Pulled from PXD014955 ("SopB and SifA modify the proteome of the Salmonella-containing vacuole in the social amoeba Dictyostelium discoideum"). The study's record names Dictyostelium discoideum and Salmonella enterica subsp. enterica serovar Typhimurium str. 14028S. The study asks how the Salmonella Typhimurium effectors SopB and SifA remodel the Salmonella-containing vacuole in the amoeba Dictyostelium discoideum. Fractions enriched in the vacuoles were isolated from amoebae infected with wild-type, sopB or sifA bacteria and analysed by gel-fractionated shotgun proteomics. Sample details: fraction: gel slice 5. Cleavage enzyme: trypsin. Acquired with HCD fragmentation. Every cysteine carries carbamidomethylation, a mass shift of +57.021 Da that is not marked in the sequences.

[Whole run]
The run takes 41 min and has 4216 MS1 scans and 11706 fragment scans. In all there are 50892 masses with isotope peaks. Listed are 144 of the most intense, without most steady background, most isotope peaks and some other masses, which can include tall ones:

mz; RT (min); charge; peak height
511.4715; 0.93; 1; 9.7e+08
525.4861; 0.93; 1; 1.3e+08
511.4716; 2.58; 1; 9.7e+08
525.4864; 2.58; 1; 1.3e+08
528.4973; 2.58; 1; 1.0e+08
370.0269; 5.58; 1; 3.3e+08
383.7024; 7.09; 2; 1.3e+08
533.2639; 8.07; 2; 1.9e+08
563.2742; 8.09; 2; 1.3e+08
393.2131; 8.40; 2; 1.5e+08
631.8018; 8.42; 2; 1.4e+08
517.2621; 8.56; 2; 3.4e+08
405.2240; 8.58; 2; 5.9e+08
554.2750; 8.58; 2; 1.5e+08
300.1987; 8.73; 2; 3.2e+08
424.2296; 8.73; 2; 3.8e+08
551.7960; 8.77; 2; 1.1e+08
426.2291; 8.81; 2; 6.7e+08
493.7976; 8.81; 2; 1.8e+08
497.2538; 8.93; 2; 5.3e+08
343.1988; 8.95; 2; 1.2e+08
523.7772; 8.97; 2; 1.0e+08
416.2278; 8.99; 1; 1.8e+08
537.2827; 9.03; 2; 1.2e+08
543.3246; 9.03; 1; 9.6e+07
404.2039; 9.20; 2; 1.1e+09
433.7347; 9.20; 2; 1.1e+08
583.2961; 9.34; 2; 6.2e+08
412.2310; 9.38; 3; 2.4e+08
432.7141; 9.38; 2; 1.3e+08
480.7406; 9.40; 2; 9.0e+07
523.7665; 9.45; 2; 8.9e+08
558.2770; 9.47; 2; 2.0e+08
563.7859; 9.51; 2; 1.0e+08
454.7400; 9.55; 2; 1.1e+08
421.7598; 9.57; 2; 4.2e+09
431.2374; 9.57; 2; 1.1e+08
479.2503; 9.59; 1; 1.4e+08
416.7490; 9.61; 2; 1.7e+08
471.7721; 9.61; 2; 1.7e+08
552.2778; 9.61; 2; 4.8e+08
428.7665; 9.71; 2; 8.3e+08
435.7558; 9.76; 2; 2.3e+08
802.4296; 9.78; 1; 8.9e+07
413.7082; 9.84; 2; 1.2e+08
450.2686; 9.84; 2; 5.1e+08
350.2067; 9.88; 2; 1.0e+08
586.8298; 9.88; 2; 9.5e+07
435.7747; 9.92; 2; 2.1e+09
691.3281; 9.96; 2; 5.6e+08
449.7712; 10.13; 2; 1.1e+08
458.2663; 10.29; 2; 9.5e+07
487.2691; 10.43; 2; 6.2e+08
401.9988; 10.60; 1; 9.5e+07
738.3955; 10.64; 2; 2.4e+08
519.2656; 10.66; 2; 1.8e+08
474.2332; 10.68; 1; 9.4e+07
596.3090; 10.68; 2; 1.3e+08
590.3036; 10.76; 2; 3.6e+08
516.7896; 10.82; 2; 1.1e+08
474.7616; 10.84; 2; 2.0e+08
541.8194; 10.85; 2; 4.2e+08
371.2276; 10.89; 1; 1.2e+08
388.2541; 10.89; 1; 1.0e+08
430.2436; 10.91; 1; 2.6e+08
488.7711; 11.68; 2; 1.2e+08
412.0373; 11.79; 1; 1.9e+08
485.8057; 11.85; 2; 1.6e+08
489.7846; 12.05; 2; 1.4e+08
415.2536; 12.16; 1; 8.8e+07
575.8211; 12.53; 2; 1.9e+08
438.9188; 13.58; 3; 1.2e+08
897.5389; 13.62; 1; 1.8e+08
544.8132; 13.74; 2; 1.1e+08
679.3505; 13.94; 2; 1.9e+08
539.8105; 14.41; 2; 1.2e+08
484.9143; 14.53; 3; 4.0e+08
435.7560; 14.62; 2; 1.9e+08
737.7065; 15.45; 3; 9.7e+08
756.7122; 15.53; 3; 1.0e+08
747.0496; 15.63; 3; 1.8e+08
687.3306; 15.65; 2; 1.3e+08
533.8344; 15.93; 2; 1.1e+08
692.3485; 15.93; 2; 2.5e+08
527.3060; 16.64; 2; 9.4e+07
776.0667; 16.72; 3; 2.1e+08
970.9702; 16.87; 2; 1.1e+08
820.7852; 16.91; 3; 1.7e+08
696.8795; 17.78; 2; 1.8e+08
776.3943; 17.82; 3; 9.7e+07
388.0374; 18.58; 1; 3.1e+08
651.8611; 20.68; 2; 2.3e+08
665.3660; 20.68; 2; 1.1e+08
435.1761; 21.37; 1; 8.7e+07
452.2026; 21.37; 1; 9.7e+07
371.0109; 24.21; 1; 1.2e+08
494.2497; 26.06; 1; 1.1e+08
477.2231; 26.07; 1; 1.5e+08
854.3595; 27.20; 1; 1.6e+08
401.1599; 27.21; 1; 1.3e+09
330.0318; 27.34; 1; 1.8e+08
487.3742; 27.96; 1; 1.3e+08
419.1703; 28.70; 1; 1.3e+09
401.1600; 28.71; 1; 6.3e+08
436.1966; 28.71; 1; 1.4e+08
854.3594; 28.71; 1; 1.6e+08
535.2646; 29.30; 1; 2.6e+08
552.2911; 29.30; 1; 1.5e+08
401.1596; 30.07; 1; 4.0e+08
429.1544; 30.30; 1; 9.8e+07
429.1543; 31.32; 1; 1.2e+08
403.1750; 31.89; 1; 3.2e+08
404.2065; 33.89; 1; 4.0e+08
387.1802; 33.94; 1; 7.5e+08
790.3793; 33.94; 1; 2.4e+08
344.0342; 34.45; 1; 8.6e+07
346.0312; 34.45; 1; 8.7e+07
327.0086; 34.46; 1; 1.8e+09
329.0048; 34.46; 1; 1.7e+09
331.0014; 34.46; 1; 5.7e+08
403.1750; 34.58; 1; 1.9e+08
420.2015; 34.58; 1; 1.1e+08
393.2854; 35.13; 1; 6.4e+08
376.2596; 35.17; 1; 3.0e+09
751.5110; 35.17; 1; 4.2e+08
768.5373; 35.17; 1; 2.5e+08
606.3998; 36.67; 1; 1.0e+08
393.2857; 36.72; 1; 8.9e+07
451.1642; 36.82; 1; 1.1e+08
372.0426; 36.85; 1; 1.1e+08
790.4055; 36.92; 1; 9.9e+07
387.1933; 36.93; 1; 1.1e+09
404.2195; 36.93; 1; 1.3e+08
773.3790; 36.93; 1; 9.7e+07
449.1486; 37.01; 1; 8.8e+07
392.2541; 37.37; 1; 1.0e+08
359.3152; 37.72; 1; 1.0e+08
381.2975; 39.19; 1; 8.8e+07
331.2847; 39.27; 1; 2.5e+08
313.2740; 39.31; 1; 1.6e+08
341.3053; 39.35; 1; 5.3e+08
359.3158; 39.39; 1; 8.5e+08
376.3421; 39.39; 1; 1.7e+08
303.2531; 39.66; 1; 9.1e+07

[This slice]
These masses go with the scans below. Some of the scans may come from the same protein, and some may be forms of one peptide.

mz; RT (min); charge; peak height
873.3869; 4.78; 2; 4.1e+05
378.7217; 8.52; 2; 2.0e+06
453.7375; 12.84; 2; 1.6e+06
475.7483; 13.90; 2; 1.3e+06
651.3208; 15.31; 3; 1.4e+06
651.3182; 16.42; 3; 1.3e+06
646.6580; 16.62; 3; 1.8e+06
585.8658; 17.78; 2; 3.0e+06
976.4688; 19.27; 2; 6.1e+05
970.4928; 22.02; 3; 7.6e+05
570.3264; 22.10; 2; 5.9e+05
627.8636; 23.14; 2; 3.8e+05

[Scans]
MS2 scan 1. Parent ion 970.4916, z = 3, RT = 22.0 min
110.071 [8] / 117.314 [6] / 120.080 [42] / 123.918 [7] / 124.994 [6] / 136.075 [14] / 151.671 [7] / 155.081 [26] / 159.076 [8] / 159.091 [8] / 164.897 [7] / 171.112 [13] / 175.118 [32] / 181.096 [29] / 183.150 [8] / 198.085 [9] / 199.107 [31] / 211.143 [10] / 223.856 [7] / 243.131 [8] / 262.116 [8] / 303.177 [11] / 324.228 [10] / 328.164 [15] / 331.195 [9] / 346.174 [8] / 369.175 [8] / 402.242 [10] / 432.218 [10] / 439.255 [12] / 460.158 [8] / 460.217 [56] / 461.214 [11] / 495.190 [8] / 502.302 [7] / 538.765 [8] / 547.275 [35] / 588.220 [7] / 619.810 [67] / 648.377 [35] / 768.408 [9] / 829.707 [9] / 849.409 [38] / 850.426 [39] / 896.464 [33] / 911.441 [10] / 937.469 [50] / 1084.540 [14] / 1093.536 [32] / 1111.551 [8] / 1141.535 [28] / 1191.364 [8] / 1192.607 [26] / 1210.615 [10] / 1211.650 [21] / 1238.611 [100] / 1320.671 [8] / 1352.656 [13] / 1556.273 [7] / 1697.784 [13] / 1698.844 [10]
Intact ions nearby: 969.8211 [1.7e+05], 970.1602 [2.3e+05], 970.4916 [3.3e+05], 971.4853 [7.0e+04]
Rank 1: IPLLDSEQQSVPTFNPGFSSDFVVQR with an M+2 precursor
Confidence: confident, 99%
Next best: none
From: Trafficking protein particle complex subunit 13 homolog (DDB_G0269062, Q55EX6)
Labelled peaks: 120.080 (immonium F) | 155.081 (int(PG)) | 171.112 (int(PT-CO)) | 175.118 (y1) | 181.096 (int(PT-H2O)) | 183.150 (a2) | 199.107 (int(PT)) | 211.143 (b2) | 262.116 (int(FN)) | 303.177 (y2) | 324.228 (b3) | 328.164 (int(PTF-H2O)) | 346.174 (int(PTF)) | 402.242 (y3) | 439.255 (int(PLLD)) | 460.217 (int(PTFN)) | 619.810 (y11^2) | 648.377 (y5) | 768.408 (b7) | 849.409 (y15^2) | 850.426 (y7) | 896.464 (b8) | 937.469 (y8) | 1084.540 (y9) | 1093.536 (b10-H2O) | 1111.551 (b10) | 1141.535 (y10) | 1192.607 (b11-H2O) | 1210.615 (b11) | 1238.611 (y11) | 1352.656 (y12)

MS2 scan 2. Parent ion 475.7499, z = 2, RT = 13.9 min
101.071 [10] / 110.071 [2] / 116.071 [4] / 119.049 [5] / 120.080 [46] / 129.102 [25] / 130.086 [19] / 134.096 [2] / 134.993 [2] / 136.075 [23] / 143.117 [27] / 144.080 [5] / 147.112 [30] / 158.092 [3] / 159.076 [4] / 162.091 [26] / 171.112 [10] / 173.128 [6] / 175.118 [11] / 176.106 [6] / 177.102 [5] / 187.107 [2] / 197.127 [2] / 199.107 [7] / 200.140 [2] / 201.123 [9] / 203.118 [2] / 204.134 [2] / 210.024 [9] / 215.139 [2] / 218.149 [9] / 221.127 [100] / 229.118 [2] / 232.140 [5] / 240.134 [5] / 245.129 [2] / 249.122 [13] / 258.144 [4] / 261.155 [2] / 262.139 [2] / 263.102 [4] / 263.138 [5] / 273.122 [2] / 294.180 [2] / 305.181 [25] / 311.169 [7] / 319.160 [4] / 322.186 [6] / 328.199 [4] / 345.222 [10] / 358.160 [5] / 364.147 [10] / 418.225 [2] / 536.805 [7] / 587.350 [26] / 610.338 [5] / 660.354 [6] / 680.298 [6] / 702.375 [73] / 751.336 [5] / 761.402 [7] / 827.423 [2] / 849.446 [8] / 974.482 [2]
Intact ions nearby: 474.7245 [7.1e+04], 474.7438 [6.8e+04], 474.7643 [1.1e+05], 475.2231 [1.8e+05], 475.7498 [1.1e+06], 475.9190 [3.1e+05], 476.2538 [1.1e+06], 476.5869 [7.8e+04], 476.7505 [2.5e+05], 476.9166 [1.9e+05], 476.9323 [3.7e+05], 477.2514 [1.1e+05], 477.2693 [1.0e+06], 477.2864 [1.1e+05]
Rank 1: TFDIELGR
Confidence: fairly confident, 90%
Next best: none
From: GDP-Man:Man(3)GlcNAc(2)-PP-Dol alpha-1,2-mannosyltransferase (alg11, Q54DM9)
Labelled peaks: 120.080 (immonium F) | 143.117 (int(LG-CO)) | 158.092 (y1-NH3) | 171.112 (int(LG)) | 175.118 (y1) | 201.123 (int(DI-CO)) | 221.127 (a2) | 229.118 (int(DI)) | 232.140 (y2) | 249.122 (b2) | 263.102 (int(FD)) | 294.180 (y5^2) | 328.199 (y3-NH3) | 345.222 (y3) | 358.160 (int(DIE)) | 364.147 (b3) | 587.350 (y5) | 702.375 (y6) | 849.446 (y7)

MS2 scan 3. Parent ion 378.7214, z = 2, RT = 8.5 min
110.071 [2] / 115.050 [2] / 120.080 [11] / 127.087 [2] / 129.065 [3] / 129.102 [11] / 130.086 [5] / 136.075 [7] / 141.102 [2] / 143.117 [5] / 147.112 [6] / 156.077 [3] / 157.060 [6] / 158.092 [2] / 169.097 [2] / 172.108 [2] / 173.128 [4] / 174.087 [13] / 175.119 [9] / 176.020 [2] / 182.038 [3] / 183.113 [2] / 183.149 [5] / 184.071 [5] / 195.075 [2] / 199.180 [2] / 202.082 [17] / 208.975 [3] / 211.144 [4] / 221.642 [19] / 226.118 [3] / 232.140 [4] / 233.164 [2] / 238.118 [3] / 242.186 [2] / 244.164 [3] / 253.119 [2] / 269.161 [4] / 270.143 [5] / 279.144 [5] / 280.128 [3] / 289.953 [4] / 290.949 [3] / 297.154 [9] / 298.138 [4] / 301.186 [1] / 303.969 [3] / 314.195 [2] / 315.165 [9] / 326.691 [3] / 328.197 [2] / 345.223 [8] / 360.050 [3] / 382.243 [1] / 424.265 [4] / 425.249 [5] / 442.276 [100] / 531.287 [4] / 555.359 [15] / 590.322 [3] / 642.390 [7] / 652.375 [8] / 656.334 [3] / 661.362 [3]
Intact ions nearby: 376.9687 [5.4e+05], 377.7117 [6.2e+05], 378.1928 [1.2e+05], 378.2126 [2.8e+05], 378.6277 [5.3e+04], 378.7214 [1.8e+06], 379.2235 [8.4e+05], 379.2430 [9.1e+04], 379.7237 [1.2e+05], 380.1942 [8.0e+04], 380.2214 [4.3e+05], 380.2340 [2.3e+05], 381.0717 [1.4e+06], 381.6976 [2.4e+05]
Rank 1: NSLPLGR
Confidence: confident, 99%
Next best: none
From: Trafficking protein particle complex subunit 13 homolog (DDB_G0269062, Q55EX6)
Labelled peaks: 158.092 (y1-NH3) | 174.087 (a2) | 175.119 (y1) | 183.149 (int(LP-CO)) | 184.071 (b2-H2O) | 202.082 (b2) | 211.144 (int(LP)) | 221.642 (y4^2) | 232.140 (y2) | 297.154 (b3-H2O) | 298.138 (b3-NH3) | 315.165 (b3) | 328.197 (y3-NH3) | 345.223 (y3) | 424.265 (y4-H2O) | 425.249 (y4-NH3) | 442.276 (y4) | 555.359 (y5) | 642.390 (y6)

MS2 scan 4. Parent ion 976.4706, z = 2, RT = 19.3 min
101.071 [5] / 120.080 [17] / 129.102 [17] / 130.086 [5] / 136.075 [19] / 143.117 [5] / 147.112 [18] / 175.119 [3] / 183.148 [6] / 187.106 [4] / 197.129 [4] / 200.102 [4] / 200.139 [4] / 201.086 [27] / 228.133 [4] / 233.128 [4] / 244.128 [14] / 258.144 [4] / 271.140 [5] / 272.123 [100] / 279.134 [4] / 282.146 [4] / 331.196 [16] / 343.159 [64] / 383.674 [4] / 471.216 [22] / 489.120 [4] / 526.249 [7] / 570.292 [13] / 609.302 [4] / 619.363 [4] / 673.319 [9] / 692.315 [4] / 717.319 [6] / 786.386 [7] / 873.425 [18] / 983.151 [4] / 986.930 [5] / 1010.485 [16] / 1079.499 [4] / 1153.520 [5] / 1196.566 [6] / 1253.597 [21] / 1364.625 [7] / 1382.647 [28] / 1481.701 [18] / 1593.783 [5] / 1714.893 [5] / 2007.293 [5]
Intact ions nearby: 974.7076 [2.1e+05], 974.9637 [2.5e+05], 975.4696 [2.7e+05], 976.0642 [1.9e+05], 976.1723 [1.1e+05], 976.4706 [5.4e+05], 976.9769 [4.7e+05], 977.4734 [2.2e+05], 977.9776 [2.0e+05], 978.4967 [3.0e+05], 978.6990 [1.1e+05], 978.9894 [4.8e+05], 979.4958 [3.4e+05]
Rank 1: (fo)-TAAAQVEGSVHSLFSYEK
Confidence: fairly confident, 90%
Next best: none
From: Inosine-5'-monophosphate dehydrogenase (impdh, Q54QQ0)
Labelled peaks: 101.071 (immonium Q) | 120.080 (immonium F) | 129.102 (y1-H2O) | 130.086 (y1-NH3) | 136.075 (immonium Y) | 147.112 (y1) | 187.106 (int(SV)) | 200.102 (int(AQ)) | 200.139 (int(QV-CO)) | 201.086 (b2) | 228.133 (int(QV)) | 244.128 (a3) | 258.144 (y2-H2O) | 271.140 (int(AAQ)) | 272.123 (b3) | 343.159 (b4) | 471.216 (b5) | 526.249 (y4) | 570.292 (b6) | 673.319 (y5) | 786.386 (y6) | 873.425 (y7) | 1010.485 (y8) | 1079.499 (b11) | 1196.566 (y10) | 1253.597 (y11) | 1364.625 (y12-H2O) | 1382.647 (y12) | 1481.701 (y13)

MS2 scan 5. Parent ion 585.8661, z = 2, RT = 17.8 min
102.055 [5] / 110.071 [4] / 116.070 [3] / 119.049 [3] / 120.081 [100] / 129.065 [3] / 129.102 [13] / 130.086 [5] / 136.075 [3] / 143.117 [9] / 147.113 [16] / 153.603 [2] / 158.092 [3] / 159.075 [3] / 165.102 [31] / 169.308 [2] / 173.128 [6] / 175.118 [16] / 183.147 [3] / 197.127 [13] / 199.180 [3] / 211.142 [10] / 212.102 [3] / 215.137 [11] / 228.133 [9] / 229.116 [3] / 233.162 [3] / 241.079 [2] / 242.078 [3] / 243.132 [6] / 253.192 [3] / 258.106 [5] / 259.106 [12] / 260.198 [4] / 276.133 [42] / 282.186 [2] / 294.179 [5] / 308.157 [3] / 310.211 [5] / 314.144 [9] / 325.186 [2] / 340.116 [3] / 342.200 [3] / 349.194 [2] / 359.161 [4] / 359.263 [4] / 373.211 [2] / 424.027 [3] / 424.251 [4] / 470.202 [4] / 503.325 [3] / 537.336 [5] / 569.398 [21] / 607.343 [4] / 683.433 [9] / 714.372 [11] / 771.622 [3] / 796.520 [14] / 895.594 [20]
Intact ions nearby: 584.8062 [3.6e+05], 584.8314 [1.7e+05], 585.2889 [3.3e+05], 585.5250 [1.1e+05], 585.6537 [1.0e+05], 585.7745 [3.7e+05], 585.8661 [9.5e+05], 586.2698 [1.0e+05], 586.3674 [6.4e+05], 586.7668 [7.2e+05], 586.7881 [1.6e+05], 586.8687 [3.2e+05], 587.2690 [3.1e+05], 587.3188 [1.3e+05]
Rank 1: FQVLNPLVLK
Confidence: confident, 98%
Next best: none
From: Trafficking protein particle complex subunit 13 homolog (DDB_G0269062, Q55EX6)
Labelled peaks: 120.081 (immonium F) | 129.102 (y1-H2O) | 130.086 (y1-NH3) | 147.113 (y1) | 183.147 (int(PL-CO)) | 211.142 (int(PL)) | 212.102 (int(NP)) | 228.133 (int(QV)) | 259.106 (b2-NH3) | 260.198 (y2) | 276.133 (b2) | 310.211 (int(PLV)) | 325.186 (int(LNP)) | 359.263 (y3) | 424.251 (int(VLNP)) | 569.398 (y5) | 683.433 (y6) | 796.520 (y7) | 895.594 (y8)

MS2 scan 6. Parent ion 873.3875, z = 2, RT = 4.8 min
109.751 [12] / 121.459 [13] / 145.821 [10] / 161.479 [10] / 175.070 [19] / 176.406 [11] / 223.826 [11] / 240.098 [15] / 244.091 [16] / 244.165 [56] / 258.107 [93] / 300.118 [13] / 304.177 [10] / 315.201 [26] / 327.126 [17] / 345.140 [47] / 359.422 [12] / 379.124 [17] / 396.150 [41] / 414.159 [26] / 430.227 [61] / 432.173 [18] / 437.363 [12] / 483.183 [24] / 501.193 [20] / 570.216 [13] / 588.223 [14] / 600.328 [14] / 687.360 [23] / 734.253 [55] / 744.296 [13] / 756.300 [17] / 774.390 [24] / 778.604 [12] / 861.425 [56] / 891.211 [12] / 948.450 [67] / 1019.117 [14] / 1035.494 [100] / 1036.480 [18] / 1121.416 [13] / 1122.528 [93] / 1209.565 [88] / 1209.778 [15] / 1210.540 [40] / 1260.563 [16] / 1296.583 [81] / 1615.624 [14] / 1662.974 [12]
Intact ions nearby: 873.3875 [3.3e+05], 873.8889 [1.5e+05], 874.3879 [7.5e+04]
Rank 1: SSTSSSSSSSSSSAVDAPK
Confidence: confident, 99%
Next best: none
From: SH3 domain-containing protein (DDB_G0273041, Q556K1)
Labelled peaks: 175.070 (b2) | 244.165 (y2) | 258.107 (b3-H2O) | 315.201 (y3) | 345.140 (b4-H2O) | 430.227 (y4) | 432.173 (b5-H2O) | 600.328 (y6) | 687.360 (y7) | 774.390 (y8) | 861.425 (y9) | 948.450 (y10) | 1035.494 (y11) | 1122.528 (y12) | 1209.565 (y13) | 1296.583 (y14)

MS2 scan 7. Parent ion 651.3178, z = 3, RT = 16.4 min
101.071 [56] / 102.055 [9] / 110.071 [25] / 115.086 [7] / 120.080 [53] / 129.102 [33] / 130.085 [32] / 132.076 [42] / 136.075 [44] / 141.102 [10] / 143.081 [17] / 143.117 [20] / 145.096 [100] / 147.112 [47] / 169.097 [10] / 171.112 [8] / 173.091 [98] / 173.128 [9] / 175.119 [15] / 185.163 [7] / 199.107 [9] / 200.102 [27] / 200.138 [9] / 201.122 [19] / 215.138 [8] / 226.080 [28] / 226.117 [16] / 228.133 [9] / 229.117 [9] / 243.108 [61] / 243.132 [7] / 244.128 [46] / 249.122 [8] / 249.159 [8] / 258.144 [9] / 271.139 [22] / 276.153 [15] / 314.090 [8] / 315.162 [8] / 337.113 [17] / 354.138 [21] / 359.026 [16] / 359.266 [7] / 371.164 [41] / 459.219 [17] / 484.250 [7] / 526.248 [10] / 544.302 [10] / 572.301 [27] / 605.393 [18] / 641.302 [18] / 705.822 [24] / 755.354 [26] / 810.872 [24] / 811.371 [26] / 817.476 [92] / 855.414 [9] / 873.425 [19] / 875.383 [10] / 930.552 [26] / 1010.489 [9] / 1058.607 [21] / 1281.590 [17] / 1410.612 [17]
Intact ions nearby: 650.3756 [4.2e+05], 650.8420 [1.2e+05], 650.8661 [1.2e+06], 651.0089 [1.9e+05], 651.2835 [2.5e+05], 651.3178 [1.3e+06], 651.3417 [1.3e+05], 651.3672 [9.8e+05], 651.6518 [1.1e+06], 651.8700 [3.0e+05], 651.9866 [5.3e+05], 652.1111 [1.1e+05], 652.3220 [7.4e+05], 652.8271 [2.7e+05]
The same neutral mass as scan 4, at another charge, but 3 min earlier. A modification may sit on another residue here, which would move the fragments between the two sites. Recurring here: that scan's y1, y4, y7 and y8.
Rank 1: TAAAQVEGS(fo)VHSLFSYEK
Confidence: fairly confident, 85%
Next best: none of these (doubtful, 15%)
From: Inosine-5'-monophosphate dehydrogenase (impdh, Q54QQ0)
Labelled peaks: 101.071 (immonium Q) | 102.055 (immonium E) | 110.071 (immonium H) | 115.086 (int(AA-CO)) | 120.080 (immonium F) | 129.102 (y1-H2O) | 130.085 (y1-NH3) | 136.075 (immonium Y) | 143.081 (int(AA)) | 145.096 (a2) | 147.112 (y1) | 173.091 (b2) | 173.128 (int(SL-CO)) | 200.102 (int(AQ)) | 200.138 (int(QV-CO)) | 201.122 (int(SL)) | 226.117 (b3-H2O) | 228.133 (int(QV)) | 229.117 (int(VE)) | 244.128 (b3) | 258.144 (y2-H2O) | 271.139 (int(AAQ)) | 276.153 (y2) | 315.162 (b4) | 526.248 (y4) | 641.302 (y11^2) | 705.822 (y12^2) | 755.354 (y13^2) | 810.872 (y14-NH3^2) | 811.371 (y14-NH3^2 M+1) | 855.414 (y7-H2O) | 873.425 (y7) | 1010.489 (y8) | 1281.590 (y11)

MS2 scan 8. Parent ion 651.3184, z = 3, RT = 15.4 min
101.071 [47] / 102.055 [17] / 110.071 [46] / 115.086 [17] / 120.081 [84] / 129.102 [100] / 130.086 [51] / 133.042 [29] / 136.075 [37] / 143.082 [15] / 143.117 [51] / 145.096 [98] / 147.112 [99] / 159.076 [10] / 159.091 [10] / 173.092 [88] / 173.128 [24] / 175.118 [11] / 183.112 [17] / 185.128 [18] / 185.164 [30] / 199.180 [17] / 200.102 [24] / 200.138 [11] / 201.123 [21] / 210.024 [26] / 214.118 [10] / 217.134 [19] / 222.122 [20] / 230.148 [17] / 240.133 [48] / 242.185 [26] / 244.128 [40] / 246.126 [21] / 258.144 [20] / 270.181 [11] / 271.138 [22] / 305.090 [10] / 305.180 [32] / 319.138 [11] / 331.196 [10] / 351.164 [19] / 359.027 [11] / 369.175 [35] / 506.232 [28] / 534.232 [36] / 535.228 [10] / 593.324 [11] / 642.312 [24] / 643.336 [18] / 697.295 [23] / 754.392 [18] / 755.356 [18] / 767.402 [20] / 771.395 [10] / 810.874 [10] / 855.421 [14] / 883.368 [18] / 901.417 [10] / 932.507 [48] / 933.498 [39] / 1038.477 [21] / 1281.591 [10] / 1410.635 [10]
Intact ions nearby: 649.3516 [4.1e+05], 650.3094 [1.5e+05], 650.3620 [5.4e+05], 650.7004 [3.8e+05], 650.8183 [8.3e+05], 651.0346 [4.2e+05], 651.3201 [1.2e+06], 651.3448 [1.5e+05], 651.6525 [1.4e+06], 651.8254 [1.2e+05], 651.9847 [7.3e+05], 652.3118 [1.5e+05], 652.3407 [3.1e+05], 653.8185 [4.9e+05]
Rank 1: TAAAQVEGSVHSLFS(fo)YEK
Confidence: tentative, 45%
Next best: TAAAQVEGSVHS(fo)LFSYEK (tentative, 40%); none of these (doubtful, 15%)
Same sequence; the site is what is uncertain.
From: Inosine-5'-monophosphate dehydrogenase (impdh, Q54QQ0)
Labelled peaks, assuming the first: 101.071 (immonium Q) | 102.055 (immonium E) | 110.071 (immonium H) | 120.081 (immonium F) | 129.102 (y1-H2O) | 130.086 (y1-NH3) | 136.075 (immonium Y) | 145.096 (a2) | 147.112 (y1) | 173.092 (b2) | 214.118 (int(AAA)) | 244.128 (b3) | 258.144 (y2-H2O) | 271.138 (int(AAQ)) | 351.164 (y5^2) | 755.356 (y13^2) | 810.874 (y14-NH3^2) | 901.417 (y7) | 1038.477 (y8) | 1281.591 (y11) | 1410.635 (y12)

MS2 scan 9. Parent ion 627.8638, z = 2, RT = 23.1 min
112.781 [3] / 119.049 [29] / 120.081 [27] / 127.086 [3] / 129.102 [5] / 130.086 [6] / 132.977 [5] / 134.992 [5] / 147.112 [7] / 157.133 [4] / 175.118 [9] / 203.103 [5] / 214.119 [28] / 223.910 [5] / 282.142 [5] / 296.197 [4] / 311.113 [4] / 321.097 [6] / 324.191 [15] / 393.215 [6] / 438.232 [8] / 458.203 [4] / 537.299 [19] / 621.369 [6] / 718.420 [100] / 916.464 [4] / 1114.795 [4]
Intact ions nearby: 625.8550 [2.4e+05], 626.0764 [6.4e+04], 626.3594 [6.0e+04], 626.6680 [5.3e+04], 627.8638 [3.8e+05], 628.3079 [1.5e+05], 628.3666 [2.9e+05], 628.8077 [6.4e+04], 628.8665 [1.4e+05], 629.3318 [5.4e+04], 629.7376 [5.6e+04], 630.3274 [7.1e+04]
Rank 1: (pyro)-QLVNVPSFLVR
Confidence: confident, 99%
Next best: none
From: Small ribosomal subunit protein uS4 (rps9, P14132)
Labelled peaks: 120.081 (immonium F) | 175.118 (y1) | 214.119 (int(VN)) | 296.197 (a3) | 324.191 (b3) | 438.232 (b4) | 537.299 (b5) | 621.369 (y5) | 718.420 (y6)

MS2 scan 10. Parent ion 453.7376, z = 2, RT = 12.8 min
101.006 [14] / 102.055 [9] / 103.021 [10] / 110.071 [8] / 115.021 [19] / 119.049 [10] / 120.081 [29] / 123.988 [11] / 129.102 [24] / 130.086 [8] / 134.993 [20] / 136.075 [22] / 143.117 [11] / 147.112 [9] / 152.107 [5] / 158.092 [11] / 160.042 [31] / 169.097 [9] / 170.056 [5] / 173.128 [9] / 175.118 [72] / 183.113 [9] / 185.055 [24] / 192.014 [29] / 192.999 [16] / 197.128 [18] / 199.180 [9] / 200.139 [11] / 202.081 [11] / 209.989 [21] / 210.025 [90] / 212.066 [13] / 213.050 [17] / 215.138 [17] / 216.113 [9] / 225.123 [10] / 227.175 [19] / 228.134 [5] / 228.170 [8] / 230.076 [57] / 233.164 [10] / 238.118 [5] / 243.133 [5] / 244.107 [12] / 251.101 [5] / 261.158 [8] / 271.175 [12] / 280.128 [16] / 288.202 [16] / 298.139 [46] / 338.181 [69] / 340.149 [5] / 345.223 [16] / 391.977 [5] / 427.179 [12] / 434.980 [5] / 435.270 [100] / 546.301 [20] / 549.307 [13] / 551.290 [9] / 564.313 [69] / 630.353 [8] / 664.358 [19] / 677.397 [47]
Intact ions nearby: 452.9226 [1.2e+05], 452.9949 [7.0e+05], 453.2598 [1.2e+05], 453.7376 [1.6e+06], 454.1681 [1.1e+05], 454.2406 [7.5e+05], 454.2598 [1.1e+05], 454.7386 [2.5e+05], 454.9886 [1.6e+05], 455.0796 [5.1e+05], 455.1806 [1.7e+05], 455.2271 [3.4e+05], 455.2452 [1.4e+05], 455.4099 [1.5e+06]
Rank 1: DNLEFIR
Confidence: fairly confident, 90%
Next best: none
From: GDP-Man:Man(3)GlcNAc(2)-PP-Dol alpha-1,2-mannosyltransferase (alg11, Q54DM9)
Labelled peaks: 102.055 (immonium E) | 120.081 (immonium F) | 158.092 (y1-NH3) | 175.118 (y1) | 202.081 (a2) | 212.066 (b2-H2O) | 213.050 (b2-NH3) | 230.076 (b2) | 271.175 (y2-NH3) | 288.202 (y2) | 435.270 (y3) | 546.301 (y4-H2O) | 564.313 (y4) | 677.397 (y5)

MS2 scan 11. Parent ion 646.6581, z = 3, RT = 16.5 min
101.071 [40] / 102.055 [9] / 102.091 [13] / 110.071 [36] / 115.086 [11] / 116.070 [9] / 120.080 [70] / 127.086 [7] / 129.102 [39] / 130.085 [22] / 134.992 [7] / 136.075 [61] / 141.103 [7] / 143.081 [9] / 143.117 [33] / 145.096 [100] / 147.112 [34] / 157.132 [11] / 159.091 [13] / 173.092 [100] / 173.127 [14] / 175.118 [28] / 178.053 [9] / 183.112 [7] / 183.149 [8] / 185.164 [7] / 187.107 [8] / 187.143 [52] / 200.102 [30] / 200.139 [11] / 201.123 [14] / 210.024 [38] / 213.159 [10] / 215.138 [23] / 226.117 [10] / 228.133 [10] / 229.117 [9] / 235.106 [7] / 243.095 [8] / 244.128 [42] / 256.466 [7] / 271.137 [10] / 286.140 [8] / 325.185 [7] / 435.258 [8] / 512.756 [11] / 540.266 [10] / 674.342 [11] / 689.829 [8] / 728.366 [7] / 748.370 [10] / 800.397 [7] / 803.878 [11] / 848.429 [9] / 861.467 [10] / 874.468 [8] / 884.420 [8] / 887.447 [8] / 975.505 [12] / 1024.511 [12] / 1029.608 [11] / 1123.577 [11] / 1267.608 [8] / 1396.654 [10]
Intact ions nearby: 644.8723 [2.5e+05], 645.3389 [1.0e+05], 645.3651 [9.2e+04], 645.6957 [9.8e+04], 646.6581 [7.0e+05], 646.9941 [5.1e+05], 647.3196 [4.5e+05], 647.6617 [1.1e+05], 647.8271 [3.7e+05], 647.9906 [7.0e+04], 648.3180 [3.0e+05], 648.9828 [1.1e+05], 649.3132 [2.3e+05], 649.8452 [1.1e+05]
Against scan 7, the neutral mass is about 13.98 Da lighter. The peaks in common include scan 7's b2, b3 and y1. Shifted by that mass, divided by the ion's charge: that scan's y11 to 1267.608, y13^2 to 748.370.
Rank 1: TAAAQVEGSVHSLFSYE(me)K
Confidence: fairly confident, 85%
Next best: none of these (doubtful, 15%)
From: Inosine-5'-monophosphate dehydrogenase (impdh, Q54QQ0)
Labelled peaks: 101.071 (immonium Q) | 102.055 (immonium E) | 110.071 (immonium H) | 115.086 (int(AA-CO)) | 120.080 (immonium F) | 129.102 (y1-H2O) | 130.085 (y1-NH3) | 136.075 (immonium Y) | 143.081 (int(AA)) | 145.096 (a2) | 147.112 (y1) | 173.092 (b2) | 173.127 (int(SL-CO)) | 183.112 (int(SL-H2O)) | 187.107 (int(SV)) | 200.102 (int(AQ)) | 200.139 (int(QV-CO)) | 201.123 (int(SL)) | 226.117 (b3-H2O) | 228.133 (int(QV)) | 229.117 (int(VE)) | 235.106 (int(FS)) | 244.128 (b3) | 271.137 (int(AAQ)) | 286.140 (int(VEG)) | 512.756 (y8^2) | 540.266 (y4) | 689.829 (y12-H2O^2) | 728.366 (b8) | 748.370 (y13^2) | 803.878 (y14-NH3^2) | 887.447 (y7) | 1024.511 (y8) | 1123.577 (y9) | 1267.608 (y11) | 1396.654 (y12)

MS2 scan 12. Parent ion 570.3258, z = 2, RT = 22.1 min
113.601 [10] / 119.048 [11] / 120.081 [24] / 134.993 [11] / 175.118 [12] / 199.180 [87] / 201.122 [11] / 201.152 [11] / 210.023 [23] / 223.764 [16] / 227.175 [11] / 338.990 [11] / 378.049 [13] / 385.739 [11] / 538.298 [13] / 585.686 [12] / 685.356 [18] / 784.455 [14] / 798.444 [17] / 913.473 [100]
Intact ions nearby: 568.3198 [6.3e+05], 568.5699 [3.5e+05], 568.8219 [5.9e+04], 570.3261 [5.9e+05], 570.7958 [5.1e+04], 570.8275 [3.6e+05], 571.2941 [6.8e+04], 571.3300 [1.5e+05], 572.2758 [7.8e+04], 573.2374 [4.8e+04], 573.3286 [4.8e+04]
Rank 1: LIDLFSYLR
Confidence: confident, 99%
Next best: none
From: Protein SEY1 homolog (DDB_0206311, Q54W90)
Labelled peaks: 120.081 (immonium F) | 175.118 (y1) | 199.180 (a2) | 227.175 (b2) | 538.298 (y4) | 685.356 (y5) | 798.444 (y6) | 913.473 (y7)

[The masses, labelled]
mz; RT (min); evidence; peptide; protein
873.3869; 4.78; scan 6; SSTSSSSSSSSSSAVDAPK; SH3 domain-containing protein (Q556K1)
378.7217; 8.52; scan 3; NSLPLGR; DDB_G0269062
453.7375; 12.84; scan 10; DNLEFIR; alg11
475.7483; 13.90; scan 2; TFDIELGR; alg11
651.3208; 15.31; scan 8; TAAAQVEGSVHSLFS(fo)YEK (site uncertain); impdh
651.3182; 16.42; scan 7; TAAAQVEGS(fo)VHSLFSYEK; impdh
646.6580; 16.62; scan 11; TAAAQVEGSVHSLFSYE(me)K; impdh
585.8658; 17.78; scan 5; FQVLNPLVLK; DDB_G0269062
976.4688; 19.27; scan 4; (fo)-TAAAQVEGSVHSLFSYEK; impdh
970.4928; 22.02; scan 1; IPLLDSEQQSVPTFNPGFSSDFVVQR with an M+2 precursor; DDB_G0269062
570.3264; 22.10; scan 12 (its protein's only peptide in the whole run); LIDLFSYLR; DDB_0206311 (rests on one peptide)
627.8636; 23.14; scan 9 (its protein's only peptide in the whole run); (pyro)-QLVNVPSFLVR; rps9 (rests on one peptide)

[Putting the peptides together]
- Scans 1, 3 and 5: 3 peptides of Trafficking protein particle complex subunit 13 homolog (DDB_G0269062, Q55EX6). These scans cover residues 124-149, 181-190 and 315-321 of its 511 residues.
- Scans 2 and 10: 2 peptides of GDP-Man:Man(3)GlcNAc(2)-PP-Dol alpha-1,2-mannosyltransferase (alg11, Q54DM9). These scans cover residues 117-131 of its 505 residues.